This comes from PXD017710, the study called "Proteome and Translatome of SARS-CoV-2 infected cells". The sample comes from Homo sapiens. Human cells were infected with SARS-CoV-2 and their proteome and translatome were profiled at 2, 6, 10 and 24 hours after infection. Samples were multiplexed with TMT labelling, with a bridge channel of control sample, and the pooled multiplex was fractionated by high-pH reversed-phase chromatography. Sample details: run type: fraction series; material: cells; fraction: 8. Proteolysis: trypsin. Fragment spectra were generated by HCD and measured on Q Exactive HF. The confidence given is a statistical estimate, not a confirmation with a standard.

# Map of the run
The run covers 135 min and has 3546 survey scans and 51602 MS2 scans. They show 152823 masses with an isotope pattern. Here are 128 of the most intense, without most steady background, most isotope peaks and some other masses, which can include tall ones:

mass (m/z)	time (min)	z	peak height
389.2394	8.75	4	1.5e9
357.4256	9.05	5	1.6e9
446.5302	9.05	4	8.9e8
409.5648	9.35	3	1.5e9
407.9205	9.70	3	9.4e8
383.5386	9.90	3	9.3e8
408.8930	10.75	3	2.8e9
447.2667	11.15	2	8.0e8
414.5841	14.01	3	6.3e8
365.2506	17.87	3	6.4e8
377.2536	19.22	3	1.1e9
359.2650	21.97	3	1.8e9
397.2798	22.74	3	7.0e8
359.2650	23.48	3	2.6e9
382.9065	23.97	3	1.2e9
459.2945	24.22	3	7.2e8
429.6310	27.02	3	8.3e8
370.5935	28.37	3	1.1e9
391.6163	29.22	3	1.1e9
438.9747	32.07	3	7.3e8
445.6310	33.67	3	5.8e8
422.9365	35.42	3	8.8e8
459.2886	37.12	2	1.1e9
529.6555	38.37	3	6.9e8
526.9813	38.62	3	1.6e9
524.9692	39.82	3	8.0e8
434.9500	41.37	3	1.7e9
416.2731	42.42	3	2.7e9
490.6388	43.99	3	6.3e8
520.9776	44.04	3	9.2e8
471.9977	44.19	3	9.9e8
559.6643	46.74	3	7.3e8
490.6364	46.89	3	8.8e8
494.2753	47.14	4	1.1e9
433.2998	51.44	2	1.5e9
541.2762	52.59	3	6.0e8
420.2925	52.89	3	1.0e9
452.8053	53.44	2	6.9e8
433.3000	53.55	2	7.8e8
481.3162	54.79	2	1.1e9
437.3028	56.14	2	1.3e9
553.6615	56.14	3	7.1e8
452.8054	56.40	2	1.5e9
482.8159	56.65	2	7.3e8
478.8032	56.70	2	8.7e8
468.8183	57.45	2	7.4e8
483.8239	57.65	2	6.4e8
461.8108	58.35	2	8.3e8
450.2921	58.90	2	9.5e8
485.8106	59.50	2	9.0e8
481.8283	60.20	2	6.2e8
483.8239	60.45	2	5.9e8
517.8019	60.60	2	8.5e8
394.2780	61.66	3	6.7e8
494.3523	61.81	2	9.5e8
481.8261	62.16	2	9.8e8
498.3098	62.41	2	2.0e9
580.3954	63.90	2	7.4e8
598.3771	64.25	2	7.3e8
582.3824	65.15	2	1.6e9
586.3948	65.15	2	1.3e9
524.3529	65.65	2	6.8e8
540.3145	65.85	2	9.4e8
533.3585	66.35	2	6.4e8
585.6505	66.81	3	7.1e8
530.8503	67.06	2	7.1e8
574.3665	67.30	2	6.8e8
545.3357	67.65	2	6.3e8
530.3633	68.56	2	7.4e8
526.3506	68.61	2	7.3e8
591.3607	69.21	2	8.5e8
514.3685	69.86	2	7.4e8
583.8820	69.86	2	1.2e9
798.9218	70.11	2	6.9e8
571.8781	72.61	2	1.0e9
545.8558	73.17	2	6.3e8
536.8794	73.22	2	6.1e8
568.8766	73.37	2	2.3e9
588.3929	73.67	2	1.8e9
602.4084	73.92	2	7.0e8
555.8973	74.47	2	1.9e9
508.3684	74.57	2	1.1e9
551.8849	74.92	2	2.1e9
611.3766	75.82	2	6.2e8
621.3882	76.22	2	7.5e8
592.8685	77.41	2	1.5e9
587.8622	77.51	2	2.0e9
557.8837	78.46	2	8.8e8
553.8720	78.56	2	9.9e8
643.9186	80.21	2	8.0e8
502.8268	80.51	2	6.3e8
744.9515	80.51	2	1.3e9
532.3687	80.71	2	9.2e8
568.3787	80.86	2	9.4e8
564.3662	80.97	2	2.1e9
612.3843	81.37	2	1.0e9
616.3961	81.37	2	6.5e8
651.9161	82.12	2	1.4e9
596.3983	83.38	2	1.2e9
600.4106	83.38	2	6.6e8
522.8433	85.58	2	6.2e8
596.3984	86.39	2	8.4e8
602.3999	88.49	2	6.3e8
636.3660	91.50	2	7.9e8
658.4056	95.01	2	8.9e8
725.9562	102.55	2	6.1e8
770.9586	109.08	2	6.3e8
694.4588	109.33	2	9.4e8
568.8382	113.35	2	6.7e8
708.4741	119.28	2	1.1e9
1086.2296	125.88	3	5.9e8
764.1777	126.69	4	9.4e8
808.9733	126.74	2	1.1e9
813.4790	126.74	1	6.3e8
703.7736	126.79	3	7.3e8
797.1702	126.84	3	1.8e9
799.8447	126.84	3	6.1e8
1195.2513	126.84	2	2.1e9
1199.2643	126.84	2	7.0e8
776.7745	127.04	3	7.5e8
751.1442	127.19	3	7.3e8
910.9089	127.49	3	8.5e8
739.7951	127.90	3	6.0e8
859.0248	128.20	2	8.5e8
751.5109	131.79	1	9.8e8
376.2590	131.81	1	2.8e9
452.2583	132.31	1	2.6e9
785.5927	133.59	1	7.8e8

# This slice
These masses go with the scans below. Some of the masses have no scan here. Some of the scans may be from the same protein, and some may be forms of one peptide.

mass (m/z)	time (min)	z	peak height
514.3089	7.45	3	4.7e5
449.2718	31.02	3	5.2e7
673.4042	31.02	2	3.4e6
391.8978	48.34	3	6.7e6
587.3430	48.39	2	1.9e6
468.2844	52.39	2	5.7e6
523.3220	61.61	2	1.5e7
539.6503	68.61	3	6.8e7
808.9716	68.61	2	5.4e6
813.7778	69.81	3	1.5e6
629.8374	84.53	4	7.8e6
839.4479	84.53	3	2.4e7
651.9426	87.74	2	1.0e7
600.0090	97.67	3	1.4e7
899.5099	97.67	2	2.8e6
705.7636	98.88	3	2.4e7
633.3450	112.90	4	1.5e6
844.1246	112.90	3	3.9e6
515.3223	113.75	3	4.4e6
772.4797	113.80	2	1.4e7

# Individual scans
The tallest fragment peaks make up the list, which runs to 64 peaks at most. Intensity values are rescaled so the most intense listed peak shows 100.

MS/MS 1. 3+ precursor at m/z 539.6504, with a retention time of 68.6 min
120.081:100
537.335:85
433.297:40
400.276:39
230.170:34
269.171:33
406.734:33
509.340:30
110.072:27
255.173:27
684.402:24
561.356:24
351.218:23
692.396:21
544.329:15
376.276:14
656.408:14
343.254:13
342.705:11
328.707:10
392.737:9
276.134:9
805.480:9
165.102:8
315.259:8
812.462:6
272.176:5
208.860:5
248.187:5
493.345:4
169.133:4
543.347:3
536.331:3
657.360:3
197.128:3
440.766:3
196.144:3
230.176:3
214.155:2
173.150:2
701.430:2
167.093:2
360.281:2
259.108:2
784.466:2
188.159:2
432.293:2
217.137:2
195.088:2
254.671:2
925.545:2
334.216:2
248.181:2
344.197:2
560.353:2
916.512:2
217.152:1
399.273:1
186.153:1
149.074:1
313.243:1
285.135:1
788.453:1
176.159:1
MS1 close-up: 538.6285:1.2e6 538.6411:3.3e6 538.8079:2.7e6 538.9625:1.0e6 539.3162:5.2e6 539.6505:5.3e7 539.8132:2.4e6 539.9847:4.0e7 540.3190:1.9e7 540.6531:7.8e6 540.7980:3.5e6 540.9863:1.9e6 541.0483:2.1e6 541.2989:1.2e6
Peak identities:
| m/z | ion |
|---|---|
| 376.276 | y1 |
| 433.297 | y2 |
| 217.152 | y2++ |
| 561.356 | y3 |
| 692.396 | y4 |
| 805.480 | y5 |
| 343.254 | b1 |
| 400.276 | b2 |
| 537.335 | b3 |
| 269.171 | b3++ |
| 684.402 | b4 |
| 342.705 | b4++ |
| 812.462 | b5 |
| 406.734 | b5++ |
| 925.545 | b6 |
| 543.347 | y3-H2O |
| 544.329 | y3-NH3 |
| 788.453 | y5-NH3 |
| 916.512 | y6-NH3 |
| 315.259 | a1 |
| 509.340 | a3 |
| 656.408 | a4 |
| 784.466 | a5 |
| 167.093 | int GH-CO |
| 195.088 | int GH |
| 276.134 | int FQ |
| 285.135 | int HF |
| 110.072 | imm. H |
| 120.081 | imm. F |
| 230.170 | intact tag |
Putative peptide: [+229.1629]-IGHFQLMQGK[+229.1629] - 0.99
Protein: Isovaleryl-CoA dehydrogenase, mitochondrial (IVD, P26440)

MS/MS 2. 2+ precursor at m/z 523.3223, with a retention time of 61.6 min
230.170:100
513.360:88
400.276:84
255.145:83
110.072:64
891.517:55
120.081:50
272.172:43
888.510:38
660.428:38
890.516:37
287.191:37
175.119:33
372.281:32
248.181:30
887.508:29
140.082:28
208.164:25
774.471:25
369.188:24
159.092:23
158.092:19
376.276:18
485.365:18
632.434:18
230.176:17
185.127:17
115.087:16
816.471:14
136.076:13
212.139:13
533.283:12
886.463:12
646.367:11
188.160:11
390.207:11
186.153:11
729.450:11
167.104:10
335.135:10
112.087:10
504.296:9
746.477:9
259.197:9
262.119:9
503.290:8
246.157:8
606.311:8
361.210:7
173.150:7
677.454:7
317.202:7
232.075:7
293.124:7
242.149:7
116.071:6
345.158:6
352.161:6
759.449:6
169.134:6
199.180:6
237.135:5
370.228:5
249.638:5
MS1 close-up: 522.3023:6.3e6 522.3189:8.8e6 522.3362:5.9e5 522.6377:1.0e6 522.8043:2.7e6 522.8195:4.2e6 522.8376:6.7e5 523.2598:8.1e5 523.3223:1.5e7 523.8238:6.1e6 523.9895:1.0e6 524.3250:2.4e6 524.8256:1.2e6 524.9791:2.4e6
Peak identities:
| m/z | ion |
|---|---|
| 175.119 | y1 |
| 272.172 | y2 |
| 533.283 | y4 |
| 646.367 | y5 |
| 759.449 | y6 |
| 287.191 | b1 |
| 400.276 | b2 |
| 513.360 | b3 |
| 660.428 | b4 |
| 774.471 | b5 |
| 158.092 | y1-NH3 |
| 255.145 | y2-NH3 |
| 369.188 | y3-NH3 |
| 259.197 | a1 |
| 372.281 | a2 |
| 485.365 | a3 |
| 632.434 | a4 |
| 746.477 | a5 |
| 262.119 | int FN |
| 112.087 | imm. R-NH3 |
| 120.081 | imm. F |
| 230.170 | intact tag |
Putative peptide: [+229.1629]-GLIFNPR - 0.99
Protein: WASH complex subunit 5 (WASHC5, Q12768)

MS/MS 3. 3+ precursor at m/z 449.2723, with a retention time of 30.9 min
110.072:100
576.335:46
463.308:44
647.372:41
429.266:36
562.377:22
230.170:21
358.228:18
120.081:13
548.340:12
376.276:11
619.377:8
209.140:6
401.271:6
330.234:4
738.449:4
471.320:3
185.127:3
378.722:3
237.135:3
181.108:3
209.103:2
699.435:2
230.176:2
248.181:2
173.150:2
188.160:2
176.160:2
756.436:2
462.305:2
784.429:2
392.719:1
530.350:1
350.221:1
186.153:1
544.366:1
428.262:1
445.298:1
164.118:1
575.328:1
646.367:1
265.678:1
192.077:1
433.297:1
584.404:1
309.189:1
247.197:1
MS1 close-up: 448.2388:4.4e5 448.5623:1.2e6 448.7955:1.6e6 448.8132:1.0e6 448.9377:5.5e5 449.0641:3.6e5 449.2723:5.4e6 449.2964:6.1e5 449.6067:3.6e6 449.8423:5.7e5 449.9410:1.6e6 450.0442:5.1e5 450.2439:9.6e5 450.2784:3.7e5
Peak identities:
| m/z | ion |
|---|---|
| 376.276 | y1 |
| 463.308 | y2 |
| 562.377 | y3 |
| 699.435 | y4 |
| 350.221 | y4++ |
| 358.228 | b1 |
| 429.266 | b2 |
| 576.335 | b3 |
| 647.372 | b4 |
| 784.429 | b5 |
| 392.719 | b5++ |
| 445.298 | y2-H2O |
| 544.366 | y3-H2O |
| 330.234 | a1 |
| 401.271 | a2 |
| 548.340 | a3 |
| 619.377 | a4 |
| 756.436 | a5 |
| 181.108 | int AH-CO |
| 209.103 | int AH |
| 209.140 | int HV-CO |
| 237.135 | int HV |
| 110.072 | imm. H |
| 120.081 | imm. F |
| 230.170 | intact tag |
Putative peptide: [+229.1629]-QAFAHVSK[+229.1629] - 0.99
Protein: m-AAA protease-interacting protein 1, mitochondrial (MAIP1, Q8WWC4)

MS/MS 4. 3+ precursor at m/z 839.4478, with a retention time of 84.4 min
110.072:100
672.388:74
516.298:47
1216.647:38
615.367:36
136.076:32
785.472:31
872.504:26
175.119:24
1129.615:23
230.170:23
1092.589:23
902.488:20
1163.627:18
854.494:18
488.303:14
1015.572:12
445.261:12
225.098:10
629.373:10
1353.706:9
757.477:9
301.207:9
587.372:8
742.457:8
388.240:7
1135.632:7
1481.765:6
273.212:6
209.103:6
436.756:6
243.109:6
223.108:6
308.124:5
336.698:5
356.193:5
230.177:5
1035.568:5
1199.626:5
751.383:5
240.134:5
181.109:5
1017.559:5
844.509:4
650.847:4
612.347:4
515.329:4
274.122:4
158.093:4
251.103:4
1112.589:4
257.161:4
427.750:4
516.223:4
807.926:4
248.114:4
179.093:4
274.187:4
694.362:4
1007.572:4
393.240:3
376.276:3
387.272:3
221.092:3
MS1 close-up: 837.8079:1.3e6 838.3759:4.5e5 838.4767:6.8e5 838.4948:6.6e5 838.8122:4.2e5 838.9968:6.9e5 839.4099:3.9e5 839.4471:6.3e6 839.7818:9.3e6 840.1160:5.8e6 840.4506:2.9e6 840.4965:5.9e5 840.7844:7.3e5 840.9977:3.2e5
Peak identities:
| m/z | ion |
|---|---|
| 175.119 | y1 |
| 274.187 | y2 |
| 387.272 | y3 |
| 515.329 | y4 |
| 629.373 | y5 |
| 742.457 | y6 |
| 902.488 | y7 |
| 1015.572 | y8 |
| 1129.615 | y9 |
| 1216.647 | y10 |
| 1353.706 | y11 |
| 1481.765 | y13 |
| 301.207 | b1 |
| 388.240 | b2 |
| 445.261 | b3 |
| 516.298 | b4 |
| 615.367 | b5 |
| 672.388 | b6 |
| 785.472 | b7 |
| 872.504 | b8 |
| 1035.568 | b9 |
| 1092.589 | b10 |
| 1163.627 | b11 |
| 650.847 | b12++ |
| 694.362 | b13++ |
| 751.383 | b14++ |
| 807.926 | b15++ |
| 158.093 | y1-NH3 |
| 257.161 | y2-NH3 |
| 612.347 | y5-NH3 |
| 1112.589 | y9-NH3 |
| 1199.626 | y10-NH3 |
| 854.494 | b8-H2O |
| 1017.559 | b9-H2O |
| 273.212 | a1 |
| 488.303 | a4 |
| 587.372 | a5 |
| 757.477 | a7 |
| 844.509 | a8 |
| 1007.572 | a9 |
| 1135.632 | a11 |
| 181.109 | int AH-CO |
| 209.103 | int AH |
| 221.092 | int YG |
| 223.108 | int SY-CO |
| 225.098 | int HS |
| 243.109 | int NQ |
| 251.103 | int SY |
| 274.122 | int LC[+57.0215] |
| 308.124 | int SYG |
| 356.193 | int INQ |
| 516.223 | int C[+57.0215]INQ |
| 110.072 | imm. H |
| 136.076 | imm. Y |
| 230.170 | intact tag |
Putative peptide: [+229.1629]-ASGAVGLSYGAHSNLC[+57.0215]INQLVR - 0.99
Protein: Isovaleryl-CoA dehydrogenase, mitochondrial (IVD, P26440)

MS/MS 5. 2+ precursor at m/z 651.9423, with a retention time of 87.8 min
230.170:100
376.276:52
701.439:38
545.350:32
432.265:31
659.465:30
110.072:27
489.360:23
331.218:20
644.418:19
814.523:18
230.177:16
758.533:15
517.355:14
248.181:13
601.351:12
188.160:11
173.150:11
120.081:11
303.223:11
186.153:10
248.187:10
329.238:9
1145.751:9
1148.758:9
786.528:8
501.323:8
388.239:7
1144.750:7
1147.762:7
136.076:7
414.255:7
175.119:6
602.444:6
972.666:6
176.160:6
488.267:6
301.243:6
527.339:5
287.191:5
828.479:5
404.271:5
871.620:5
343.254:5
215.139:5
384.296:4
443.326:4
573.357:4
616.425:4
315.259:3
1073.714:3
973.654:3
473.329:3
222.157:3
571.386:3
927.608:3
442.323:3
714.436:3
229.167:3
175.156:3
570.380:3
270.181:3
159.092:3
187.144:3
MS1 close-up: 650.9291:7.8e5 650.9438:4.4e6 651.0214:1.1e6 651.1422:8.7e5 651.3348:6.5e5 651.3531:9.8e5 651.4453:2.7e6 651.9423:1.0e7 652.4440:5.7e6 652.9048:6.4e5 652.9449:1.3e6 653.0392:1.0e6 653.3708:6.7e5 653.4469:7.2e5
Peak identities:
| m/z | ion |
|---|---|
| 376.276 | y1 |
| 489.360 | y2 |
| 602.444 | y3 |
| 659.465 | y4 |
| 758.533 | y5 |
| 871.620 | y6 |
| 972.666 | y7 |
| 331.218 | b1 |
| 432.265 | b2 |
| 545.350 | b3 |
| 644.418 | b4 |
| 701.439 | b5 |
| 814.523 | b6 |
| 927.608 | b7 |
| 414.255 | b2-H2O |
| 527.339 | b3-H2O |
| 303.223 | a1 |
| 404.271 | a2 |
| 517.355 | a3 |
| 616.425 | a4 |
| 786.528 | a6 |
| 187.144 | int TL-CO |
| 215.139 | int TL |
| 270.181 | int LVG |
| 230.170 | intact tag |
Putative peptide: [+229.1629]-TTLVGIIK[+229.1629] - 0.99
Protein: WASH complex subunit 5 (WASHC5, Q12768)

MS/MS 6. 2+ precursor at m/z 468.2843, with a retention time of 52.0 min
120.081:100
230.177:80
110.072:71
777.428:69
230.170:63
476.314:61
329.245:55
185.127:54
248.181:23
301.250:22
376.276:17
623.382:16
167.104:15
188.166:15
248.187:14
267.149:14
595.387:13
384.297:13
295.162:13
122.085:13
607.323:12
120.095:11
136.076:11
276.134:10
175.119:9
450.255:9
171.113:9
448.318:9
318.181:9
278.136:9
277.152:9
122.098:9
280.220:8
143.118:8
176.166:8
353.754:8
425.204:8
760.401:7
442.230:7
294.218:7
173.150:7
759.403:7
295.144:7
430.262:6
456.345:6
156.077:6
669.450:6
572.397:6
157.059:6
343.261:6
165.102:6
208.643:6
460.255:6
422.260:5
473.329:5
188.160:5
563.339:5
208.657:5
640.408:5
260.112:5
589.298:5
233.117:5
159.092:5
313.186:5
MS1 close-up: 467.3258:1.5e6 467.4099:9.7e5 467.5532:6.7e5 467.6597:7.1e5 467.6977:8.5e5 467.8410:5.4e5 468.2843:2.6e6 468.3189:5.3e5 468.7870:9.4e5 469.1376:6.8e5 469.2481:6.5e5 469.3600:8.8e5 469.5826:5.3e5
Peak identities: no assignments
Putative peptide: not identified

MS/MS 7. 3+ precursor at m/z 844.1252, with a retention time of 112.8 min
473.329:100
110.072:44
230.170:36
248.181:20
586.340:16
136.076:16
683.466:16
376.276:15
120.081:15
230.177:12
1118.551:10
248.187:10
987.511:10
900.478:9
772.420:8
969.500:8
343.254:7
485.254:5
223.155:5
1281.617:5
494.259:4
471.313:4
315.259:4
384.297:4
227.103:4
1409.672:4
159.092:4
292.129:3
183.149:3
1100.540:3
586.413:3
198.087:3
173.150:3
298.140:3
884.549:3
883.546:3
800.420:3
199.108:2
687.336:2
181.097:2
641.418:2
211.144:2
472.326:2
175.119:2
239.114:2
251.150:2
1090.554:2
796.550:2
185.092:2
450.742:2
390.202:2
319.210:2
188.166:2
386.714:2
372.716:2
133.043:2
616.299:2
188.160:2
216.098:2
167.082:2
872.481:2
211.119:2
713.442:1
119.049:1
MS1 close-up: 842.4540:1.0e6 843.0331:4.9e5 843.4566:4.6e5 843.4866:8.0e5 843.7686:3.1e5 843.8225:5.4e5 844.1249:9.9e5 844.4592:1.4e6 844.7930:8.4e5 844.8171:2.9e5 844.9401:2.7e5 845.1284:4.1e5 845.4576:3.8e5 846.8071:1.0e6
Peak identities:
| m/z | ion |
|---|---|
| 376.276 | y1 |
| 473.329 | y2 |
| 586.413 | y3 |
| 683.466 | y4 |
| 796.550 | y5 |
| 343.254 | b1 |
| 471.313 | b2 |
| 586.340 | b3 |
| 772.420 | b4 |
| 900.478 | b5 |
| 987.511 | b6 |
| 1118.551 | b7 |
| 1281.617 | b8 |
| 1409.672 | b9 |
| 969.500 | b6-H2O |
| 1100.540 | b7-H2O |
| 315.259 | a1 |
| 872.481 | a5 |
| 1090.554 | a7 |
| 183.149 | int IP-CO |
| 198.087 | int QS-H2O |
| 211.119 | int TH-CO |
| 211.144 | int IP |
| 216.098 | int QS |
| 223.155 | int HI-CO |
| 239.114 | int TH |
| 251.150 | int HI |
| 292.129 | int YQ |
| 110.072 | imm. H |
| 136.076 | imm. Y |
| 159.092 | imm. W |
| 230.170 | intact tag |
Putative peptide: [+229.1629]-IQDWQSMYQSTHIPIPK[+229.1629] - 0.99
Protein: WASH complex subunit 5 (WASHC5, Q12768)

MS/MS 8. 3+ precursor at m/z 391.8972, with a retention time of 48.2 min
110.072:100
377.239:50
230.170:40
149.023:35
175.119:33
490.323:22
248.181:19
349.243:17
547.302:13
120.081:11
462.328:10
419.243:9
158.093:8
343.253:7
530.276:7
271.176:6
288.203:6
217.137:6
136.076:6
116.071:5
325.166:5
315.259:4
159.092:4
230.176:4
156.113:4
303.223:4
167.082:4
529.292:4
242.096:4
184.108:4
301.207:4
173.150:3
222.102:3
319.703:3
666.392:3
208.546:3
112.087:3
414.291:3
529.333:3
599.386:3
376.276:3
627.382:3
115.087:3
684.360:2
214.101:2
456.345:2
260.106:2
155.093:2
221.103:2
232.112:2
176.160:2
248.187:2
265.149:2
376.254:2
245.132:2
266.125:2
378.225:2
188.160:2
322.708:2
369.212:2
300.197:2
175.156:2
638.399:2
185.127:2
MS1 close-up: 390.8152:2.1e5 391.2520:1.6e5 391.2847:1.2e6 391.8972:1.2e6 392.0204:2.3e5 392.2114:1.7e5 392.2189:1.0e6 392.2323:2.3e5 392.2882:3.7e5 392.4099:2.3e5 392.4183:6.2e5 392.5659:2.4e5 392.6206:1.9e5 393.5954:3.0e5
Peak identities:
| m/z | ion |
|---|---|
| 175.119 | y1 |
| 288.203 | y2 |
| 419.243 | y3 |
| 547.302 | y4 |
| 684.360 | y5 |
| 377.239 | b1 |
| 490.323 | b2 |
| 627.382 | b3 |
| 378.225 | b4++ |
| 158.093 | y1-NH3 |
| 271.176 | y2-NH3 |
| 529.292 | y4-H2O |
| 530.276 | y4-NH3 |
| 349.243 | a1 |
| 462.328 | a2 |
| 599.386 | a3 |
| 217.137 | int MI-CO |
| 232.112 | int QM-CO |
| 245.132 | int MI |
| 260.106 | int QM |
| 266.125 | int HQ |
| 110.072 | imm. H |
| 112.087 | imm. R-NH3 |
| 120.081 | imm. F |
| 230.170 | intact tag |
Putative peptide: [+229.1629]-FLHQMIR - 0.99
Protein: WASH complex subunit 5 (WASHC5, Q12768)

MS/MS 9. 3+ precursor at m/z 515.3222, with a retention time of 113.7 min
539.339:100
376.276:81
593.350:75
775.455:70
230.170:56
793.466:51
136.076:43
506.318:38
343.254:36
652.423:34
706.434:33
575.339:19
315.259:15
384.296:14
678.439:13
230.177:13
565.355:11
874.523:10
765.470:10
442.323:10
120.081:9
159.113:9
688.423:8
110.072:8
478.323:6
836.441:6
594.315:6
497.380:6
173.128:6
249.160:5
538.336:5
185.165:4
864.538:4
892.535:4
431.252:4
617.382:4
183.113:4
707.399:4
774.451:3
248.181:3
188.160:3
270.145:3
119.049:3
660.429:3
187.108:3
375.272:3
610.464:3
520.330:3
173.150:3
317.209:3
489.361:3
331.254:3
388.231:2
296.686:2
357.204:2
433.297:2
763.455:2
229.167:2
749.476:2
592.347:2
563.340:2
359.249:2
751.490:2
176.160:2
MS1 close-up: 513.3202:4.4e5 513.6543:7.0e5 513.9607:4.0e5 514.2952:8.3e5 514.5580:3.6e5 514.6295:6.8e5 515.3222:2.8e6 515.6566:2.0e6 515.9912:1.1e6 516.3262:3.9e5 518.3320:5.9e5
Peak identities:
| m/z | ion |
|---|---|
| 376.276 | y1 |
| 539.339 | y2 |
| 652.423 | y3 |
| 751.490 | y4 |
| 343.254 | b1 |
| 506.318 | b2 |
| 593.350 | b3 |
| 706.434 | b4 |
| 793.466 | b5 |
| 892.535 | b6 |
| 359.249 | y1-NH3 |
| 592.347 | y8-H2O++ |
| 575.339 | b3-H2O |
| 688.423 | b4-H2O |
| 775.455 | b5-H2O |
| 874.523 | b6-H2O |
| 315.259 | a1 |
| 478.323 | a2 |
| 565.355 | a3 |
| 678.439 | a4 |
| 765.470 | a5 |
| 864.538 | a6 |
| 159.113 | int SV-CO |
| 187.108 | int SV |
| 136.076 | imm. Y |
| 230.170 | intact tag |
Putative peptide: [+229.1629]-LYSLSVLYK[+229.1629] - 0.99
Protein: Synaptobrevin homolog YKT6 (YKT6, O15498)

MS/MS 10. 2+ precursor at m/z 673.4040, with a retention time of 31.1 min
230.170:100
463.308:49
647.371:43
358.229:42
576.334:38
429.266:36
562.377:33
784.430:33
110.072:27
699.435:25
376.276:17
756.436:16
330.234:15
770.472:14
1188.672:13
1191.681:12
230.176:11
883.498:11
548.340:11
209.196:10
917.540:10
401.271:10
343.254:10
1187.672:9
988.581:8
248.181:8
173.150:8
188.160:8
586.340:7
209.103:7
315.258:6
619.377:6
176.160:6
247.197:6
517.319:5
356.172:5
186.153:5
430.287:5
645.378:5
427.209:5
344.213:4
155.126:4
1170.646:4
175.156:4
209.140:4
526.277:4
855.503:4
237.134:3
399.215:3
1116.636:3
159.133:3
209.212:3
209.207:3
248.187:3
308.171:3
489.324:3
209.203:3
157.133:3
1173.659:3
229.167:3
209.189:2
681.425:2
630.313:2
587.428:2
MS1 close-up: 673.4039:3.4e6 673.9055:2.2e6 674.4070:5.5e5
The same neutral mass as scan 3, in a different charge state and at about the same time. Shared peaks include scan 3's b2, b3, b4, b5, y1, y2, y3 and y4.
Peak identities:
| m/z | ion |
|---|---|
| 376.276 | y1 |
| 463.308 | y2 |
| 562.377 | y3 |
| 699.435 | y4 |
| 770.472 | y5 |
| 917.540 | y6 |
| 988.581 | y7 |
| 358.229 | b1 |
| 429.266 | b2 |
| 576.334 | b3 |
| 647.371 | b4 |
| 784.430 | b5 |
| 883.498 | b6 |
| 681.425 | y4-H2O |
| 330.234 | a1 |
| 401.271 | a2 |
| 548.340 | a3 |
| 619.377 | a4 |
| 756.436 | a5 |
| 855.503 | a6 |
| 209.103 | int AH |
| 209.140 | int HV-CO |
| 237.134 | int HV |
| 308.171 | int AHV |
| 356.172 | int FAH |
| 427.209 | int AFAH |
| 110.072 | imm. H |
| 230.170 | intact tag |
Putative peptide: [+229.1629]-QAFAHVSK[+229.1629] - 0.99
Protein: m-AAA protease-interacting protein 1, mitochondrial (MAIP1, Q8WWC4)

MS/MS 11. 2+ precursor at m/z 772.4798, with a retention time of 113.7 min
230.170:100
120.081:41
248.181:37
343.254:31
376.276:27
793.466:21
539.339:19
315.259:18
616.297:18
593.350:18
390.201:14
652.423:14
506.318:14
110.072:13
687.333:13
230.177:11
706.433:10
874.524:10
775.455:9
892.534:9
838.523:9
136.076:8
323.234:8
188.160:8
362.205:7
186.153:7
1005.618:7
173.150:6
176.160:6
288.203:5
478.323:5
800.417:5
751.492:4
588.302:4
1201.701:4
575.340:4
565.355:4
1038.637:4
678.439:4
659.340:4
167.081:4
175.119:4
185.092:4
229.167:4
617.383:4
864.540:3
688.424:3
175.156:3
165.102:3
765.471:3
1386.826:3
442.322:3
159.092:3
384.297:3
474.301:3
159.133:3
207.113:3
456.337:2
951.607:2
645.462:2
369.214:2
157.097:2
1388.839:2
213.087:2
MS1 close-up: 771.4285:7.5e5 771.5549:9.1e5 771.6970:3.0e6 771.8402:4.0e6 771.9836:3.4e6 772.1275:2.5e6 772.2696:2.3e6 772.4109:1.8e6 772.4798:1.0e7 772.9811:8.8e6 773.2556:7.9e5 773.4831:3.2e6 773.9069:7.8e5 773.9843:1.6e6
The same neutral mass as scan 9, in a different charge state and at about the same time. Shared peaks include scan 9's b3, b4, b5, b6, y1, y2, y3 and y4.
Peak identities:
| m/z | ion |
|---|---|
| 376.276 | y1 |
| 539.339 | y2 |
| 652.423 | y3 |
| 751.492 | y4 |
| 838.523 | y5 |
| 951.607 | y6 |
| 1038.637 | y7 |
| 1201.701 | y8 |
| 343.254 | b1 |
| 506.318 | b2 |
| 593.350 | b3 |
| 706.433 | b4 |
| 793.466 | b5 |
| 892.534 | b6 |
| 1005.618 | b7 |
| 575.340 | b3-H2O |
| 688.424 | b4-H2O |
| 775.455 | b5-H2O |
| 874.524 | b6-H2O |
| 315.259 | a1 |
| 478.323 | a2 |
| 565.355 | a3 |
| 678.439 | a4 |
| 765.471 | a5 |
| 864.540 | a6 |
| 136.076 | imm. Y |
| 230.170 | intact tag |
Putative peptide: [+229.1629]-LYSLSVLYK[+229.1629] - 0.99
Protein: Synaptobrevin homolog YKT6 (YKT6, O15498)

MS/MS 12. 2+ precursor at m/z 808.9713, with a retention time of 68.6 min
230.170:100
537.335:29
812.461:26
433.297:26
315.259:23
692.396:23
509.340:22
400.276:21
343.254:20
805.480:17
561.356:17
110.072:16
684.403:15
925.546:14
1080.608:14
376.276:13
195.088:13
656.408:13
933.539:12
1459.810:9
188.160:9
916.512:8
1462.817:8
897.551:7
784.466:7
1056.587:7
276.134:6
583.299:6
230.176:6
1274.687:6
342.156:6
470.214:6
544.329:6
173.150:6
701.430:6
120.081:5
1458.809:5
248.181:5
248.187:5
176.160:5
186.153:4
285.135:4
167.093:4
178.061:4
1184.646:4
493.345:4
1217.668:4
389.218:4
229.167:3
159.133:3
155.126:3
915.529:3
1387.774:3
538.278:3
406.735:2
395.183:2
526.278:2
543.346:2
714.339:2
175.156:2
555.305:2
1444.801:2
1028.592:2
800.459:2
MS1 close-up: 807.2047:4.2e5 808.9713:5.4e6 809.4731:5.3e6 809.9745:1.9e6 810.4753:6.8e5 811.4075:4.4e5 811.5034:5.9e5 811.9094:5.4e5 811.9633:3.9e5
The same neutral mass as scan 1, at another charge and at about the same time. The peaks in common include that scan's b5, b5++, b6, y1, y2, y3, y4 and y5.
Peak identities:
| m/z | ion |
|---|---|
| 376.276 | y1 |
| 433.297 | y2 |
| 561.356 | y3 |
| 692.396 | y4 |
| 805.480 | y5 |
| 933.539 | y6 |
| 1080.608 | y7 |
| 1217.668 | y8 |
| 1274.687 | y9 |
| 343.254 | b1 |
| 400.276 | b2 |
| 537.335 | b3 |
| 684.403 | b4 |
| 812.461 | b5 |
| 406.735 | b5++ |
| 925.546 | b6 |
| 1056.587 | b7 |
| 1184.646 | b8 |
| 543.346 | y3-H2O |
| 544.329 | y3-NH3 |
| 916.512 | y6-NH3 |
| 315.259 | a1 |
| 509.340 | a3 |
| 656.408 | a4 |
| 784.466 | a5 |
| 897.551 | a6 |
| 1028.592 | a7 |
| 800.459 | prec-NH3++ |
| 167.093 | int GH-CO |
| 195.088 | int GH |
| 276.134 | int FQ |
| 285.135 | int HF |
| 342.156 | int GHF |
| 389.218 | int FQL |
| 470.214 | int GHFQ |
| 526.278 | int HFQL |
| 110.072 | imm. H |
| 120.081 | imm. F |
| 230.170 | intact tag |
Putative peptide: [+229.1629]-IGHFQLMQGK[+229.1629] - 0.99
Protein: Isovaleryl-CoA dehydrogenase, mitochondrial (IVD, P26440)

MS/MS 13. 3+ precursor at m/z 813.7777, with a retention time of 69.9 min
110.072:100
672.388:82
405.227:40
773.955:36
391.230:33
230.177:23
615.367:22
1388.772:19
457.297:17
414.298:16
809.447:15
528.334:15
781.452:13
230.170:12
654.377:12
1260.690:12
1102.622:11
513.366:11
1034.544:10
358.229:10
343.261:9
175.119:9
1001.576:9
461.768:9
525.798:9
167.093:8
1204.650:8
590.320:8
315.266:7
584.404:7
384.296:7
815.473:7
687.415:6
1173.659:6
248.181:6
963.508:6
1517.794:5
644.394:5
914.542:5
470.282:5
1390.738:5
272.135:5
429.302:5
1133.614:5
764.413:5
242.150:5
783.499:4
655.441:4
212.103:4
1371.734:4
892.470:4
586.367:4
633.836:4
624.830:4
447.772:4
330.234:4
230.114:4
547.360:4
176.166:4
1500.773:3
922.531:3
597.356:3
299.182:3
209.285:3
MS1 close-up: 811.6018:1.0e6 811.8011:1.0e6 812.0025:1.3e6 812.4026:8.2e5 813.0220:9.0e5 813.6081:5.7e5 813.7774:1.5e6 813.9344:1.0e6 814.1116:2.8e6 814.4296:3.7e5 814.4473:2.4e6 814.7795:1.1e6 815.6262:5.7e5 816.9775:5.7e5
Peak identities:
| m/z | ion |
|---|---|
| 175.119 | y1 |
| 586.367 | y5 |
| 687.415 | y6 |
| 815.473 | y7 |
| 914.542 | y8 |
| 1001.576 | y9 |
| 1102.622 | y10 |
| 1173.659 | y11 |
| 1260.690 | y12 |
| 1517.794 | y14 |
| 358.229 | b2 |
| 457.297 | b3 |
| 528.334 | b4 |
| 615.367 | b5 |
| 672.388 | b6 |
| 809.447 | b7 |
| 405.227 | b7++ |
| 922.531 | b8 |
| 461.768 | b8++ |
| 525.798 | b9++ |
| 590.320 | b10++ |
| 633.836 | b11++ |
| 272.135 | y2-NH3 |
| 1371.734 | y13-H2O |
| 1500.773 | y14-NH3 |
| 597.356 | b5-H2O |
| 654.377 | b6-H2O |
| 624.830 | b11-H2O++ |
| 330.234 | a2 |
| 429.302 | a3 |
| 644.394 | a6 |
| 781.452 | a7 |
| 212.103 | int QT-H2O |
| 230.114 | int QT |
| 242.150 | int LQ |
| 110.072 | imm. H |
| 230.170 | intact tag |
Putative peptide: [+229.1629]-GAVASGHLQESATSVQTALLNR - 0.99
Protein: Aftiphilin (AFTPH, Q6ULP2)

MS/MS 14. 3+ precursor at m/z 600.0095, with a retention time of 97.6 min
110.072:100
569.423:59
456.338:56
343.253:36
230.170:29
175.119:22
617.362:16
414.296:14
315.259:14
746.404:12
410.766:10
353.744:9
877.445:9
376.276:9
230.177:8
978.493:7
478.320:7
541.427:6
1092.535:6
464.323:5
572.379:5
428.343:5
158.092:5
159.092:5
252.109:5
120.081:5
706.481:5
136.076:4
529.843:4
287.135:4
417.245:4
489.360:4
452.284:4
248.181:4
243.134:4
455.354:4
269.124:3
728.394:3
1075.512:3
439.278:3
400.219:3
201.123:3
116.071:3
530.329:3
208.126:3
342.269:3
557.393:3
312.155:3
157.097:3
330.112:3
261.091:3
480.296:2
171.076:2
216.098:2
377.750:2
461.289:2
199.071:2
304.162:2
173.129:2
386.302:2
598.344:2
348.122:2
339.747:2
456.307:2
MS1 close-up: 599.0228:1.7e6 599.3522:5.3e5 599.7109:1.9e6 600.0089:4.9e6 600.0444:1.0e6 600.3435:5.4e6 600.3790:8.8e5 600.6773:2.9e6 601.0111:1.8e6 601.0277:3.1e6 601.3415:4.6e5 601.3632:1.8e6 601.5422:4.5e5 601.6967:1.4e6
Peak identities:
| m/z | ion |
|---|---|
| 175.119 | y1 |
| 304.162 | y2 |
| 417.245 | y3 |
| 530.329 | y4 |
| 617.362 | y5 |
| 746.404 | y6 |
| 877.445 | y7 |
| 978.493 | y8 |
| 1092.535 | y9 |
| 343.253 | b1 |
| 456.338 | b2 |
| 569.423 | b3 |
| 706.481 | b4 |
| 353.744 | b4++ |
| 410.766 | b5++ |
| 461.289 | b6++ |
| 158.092 | y1-NH3 |
| 287.135 | y2-NH3 |
| 400.219 | y3-NH3 |
| 1075.512 | y9-NH3 |
| 452.284 | b6-H2O++ |
| 315.259 | a1 |
| 428.343 | a2 |
| 541.427 | a3 |
| 173.129 | int SL-CO |
| 201.123 | int SL |
| 216.098 | int NT |
| 243.134 | int LE |
| 252.109 | int HN |
| 261.091 | int ME |
| 330.112 | int MES-H2O |
| 348.122 | int MES |
| 110.072 | imm. H |
| 230.170 | intact tag |
Putative peptide: [+229.1629]-IILHNTMESLLER - 0.99
Protein: Synaptobrevin homolog YKT6 (YKT6, O15498)

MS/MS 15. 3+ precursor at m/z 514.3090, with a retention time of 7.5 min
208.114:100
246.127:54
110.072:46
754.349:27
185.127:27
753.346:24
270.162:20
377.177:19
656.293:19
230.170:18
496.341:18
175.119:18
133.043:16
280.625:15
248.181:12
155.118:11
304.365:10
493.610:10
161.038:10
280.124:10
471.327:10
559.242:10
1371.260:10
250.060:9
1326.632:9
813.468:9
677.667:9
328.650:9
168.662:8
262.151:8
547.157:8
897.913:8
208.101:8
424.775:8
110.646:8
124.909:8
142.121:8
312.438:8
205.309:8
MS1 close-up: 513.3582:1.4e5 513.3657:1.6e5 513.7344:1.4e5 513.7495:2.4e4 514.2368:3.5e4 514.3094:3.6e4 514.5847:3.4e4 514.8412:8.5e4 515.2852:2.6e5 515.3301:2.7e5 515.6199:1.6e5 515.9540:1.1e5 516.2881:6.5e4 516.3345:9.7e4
Peak identities: no assignments
Putative peptide: not identified

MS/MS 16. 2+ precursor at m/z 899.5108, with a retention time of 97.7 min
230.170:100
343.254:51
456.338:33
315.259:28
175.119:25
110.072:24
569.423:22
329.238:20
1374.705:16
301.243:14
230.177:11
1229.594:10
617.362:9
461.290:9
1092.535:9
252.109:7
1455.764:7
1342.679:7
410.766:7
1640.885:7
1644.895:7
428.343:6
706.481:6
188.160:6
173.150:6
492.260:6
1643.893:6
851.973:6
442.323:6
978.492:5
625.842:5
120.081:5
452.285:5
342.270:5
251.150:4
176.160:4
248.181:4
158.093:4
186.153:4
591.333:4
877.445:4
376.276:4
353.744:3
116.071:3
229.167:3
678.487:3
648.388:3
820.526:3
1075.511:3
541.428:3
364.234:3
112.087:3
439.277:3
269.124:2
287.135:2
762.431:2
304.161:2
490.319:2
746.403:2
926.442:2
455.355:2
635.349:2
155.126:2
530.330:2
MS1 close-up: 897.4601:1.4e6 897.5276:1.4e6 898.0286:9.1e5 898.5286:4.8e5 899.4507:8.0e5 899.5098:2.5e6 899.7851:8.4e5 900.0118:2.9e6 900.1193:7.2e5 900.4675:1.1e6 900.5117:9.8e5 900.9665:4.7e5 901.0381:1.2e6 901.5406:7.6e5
The same neutral mass as scan 14, in a different charge state and at about the same time. The peaks in common include that scan's y1, y2, y4, y5, y6, y7, y8 and y9.
Peak identities:
| m/z | ion |
|---|---|
| 175.119 | y1 |
| 304.161 | y2 |
| 530.330 | y4 |
| 617.362 | y5 |
| 746.403 | y6 |
| 877.445 | y7 |
| 978.492 | y8 |
| 1092.535 | y9 |
| 1229.594 | y10 |
| 1342.679 | y11 |
| 1455.764 | y12 |
| 343.254 | b1 |
| 456.338 | b2 |
| 569.423 | b3 |
| 706.481 | b4 |
| 820.526 | b5 |
| 461.290 | b6++ |
| 591.333 | b8++ |
| 158.093 | y1-NH3 |
| 287.135 | y2-NH3 |
| 1075.511 | y9-NH3 |
| 452.285 | b6-H2O++ |
| 625.842 | b9-H2O++ |
| 315.259 | a1 |
| 428.343 | a2 |
| 541.428 | a3 |
| 678.487 | a4 |
| 251.150 | int LH |
| 252.109 | int HN |
| 364.234 | int ILH |
| 110.072 | imm. H |
| 112.087 | imm. R-NH3 |
| 230.170 | intact tag |
Putative peptide: [+229.1629]-IILHNTMESLLER - 0.99
Protein: Synaptobrevin homolog YKT6 (YKT6, O15498)

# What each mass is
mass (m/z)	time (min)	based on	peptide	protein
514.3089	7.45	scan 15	unassigned	-
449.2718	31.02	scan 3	[+229.1629]-QAFAHVSK[+229.1629]	MAIP1
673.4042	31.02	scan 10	[+229.1629]-QAFAHVSK[+229.1629]	MAIP1
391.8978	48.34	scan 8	[+229.1629]-FLHQMIR	WASHC5
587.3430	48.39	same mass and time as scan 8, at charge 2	[+229.1629]-FLHQMIR	WASHC5
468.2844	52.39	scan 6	unassigned	-
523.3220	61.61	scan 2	[+229.1629]-GLIFNPR	WASHC5
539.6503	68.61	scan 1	[+229.1629]-IGHFQLMQGK[+229.1629]	IVD
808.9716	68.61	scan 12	[+229.1629]-IGHFQLMQGK[+229.1629]	IVD
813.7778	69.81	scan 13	[+229.1629]-GAVASGHLQESATSVQTALLNR	AFTPH
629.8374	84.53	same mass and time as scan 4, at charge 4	[+229.1629]-ASGAVGLSYGAHSNLC[+57.0215]INQLVR	IVD
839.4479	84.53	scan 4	[+229.1629]-ASGAVGLSYGAHSNLC[+57.0215]INQLVR	IVD
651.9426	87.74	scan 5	[+229.1629]-TTLVGIIK[+229.1629]	WASHC5
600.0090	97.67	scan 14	[+229.1629]-IILHNTMESLLER	YKT6
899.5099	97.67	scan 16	[+229.1629]-IILHNTMESLLER	YKT6
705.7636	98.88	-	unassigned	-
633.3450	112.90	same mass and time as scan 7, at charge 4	[+229.1629]-IQDWQSMYQSTHIPIPK[+229.1629]	WASHC5
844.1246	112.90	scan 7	[+229.1629]-IQDWQSMYQSTHIPIPK[+229.1629]	WASHC5
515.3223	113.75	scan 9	[+229.1629]-LYSLSVLYK[+229.1629]	YKT6
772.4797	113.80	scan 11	[+229.1629]-LYSLSVLYK[+229.1629]	YKT6

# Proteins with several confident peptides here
- Scans 1, 4 and 12: 2 peptides of Isovaleryl-CoA dehydrogenase, mitochondrial (IVD, P26440). These scans cover residues 121-142 and 319-328 of its 426 residues.
- Scans 2, 5, 7 and 8: 4 peptides of WASH complex subunit 5 (WASHC5, Q12768). These scans cover residues 530-536, 692-699, 725-731 and 794-810 of its 1159 residues.
- Scans 9, 11, 14 and 16: 2 peptides of Synaptobrevin homolog YKT6 (YKT6, O15498). These scans cover residues 3-11 and 151-163 of its 198 residues.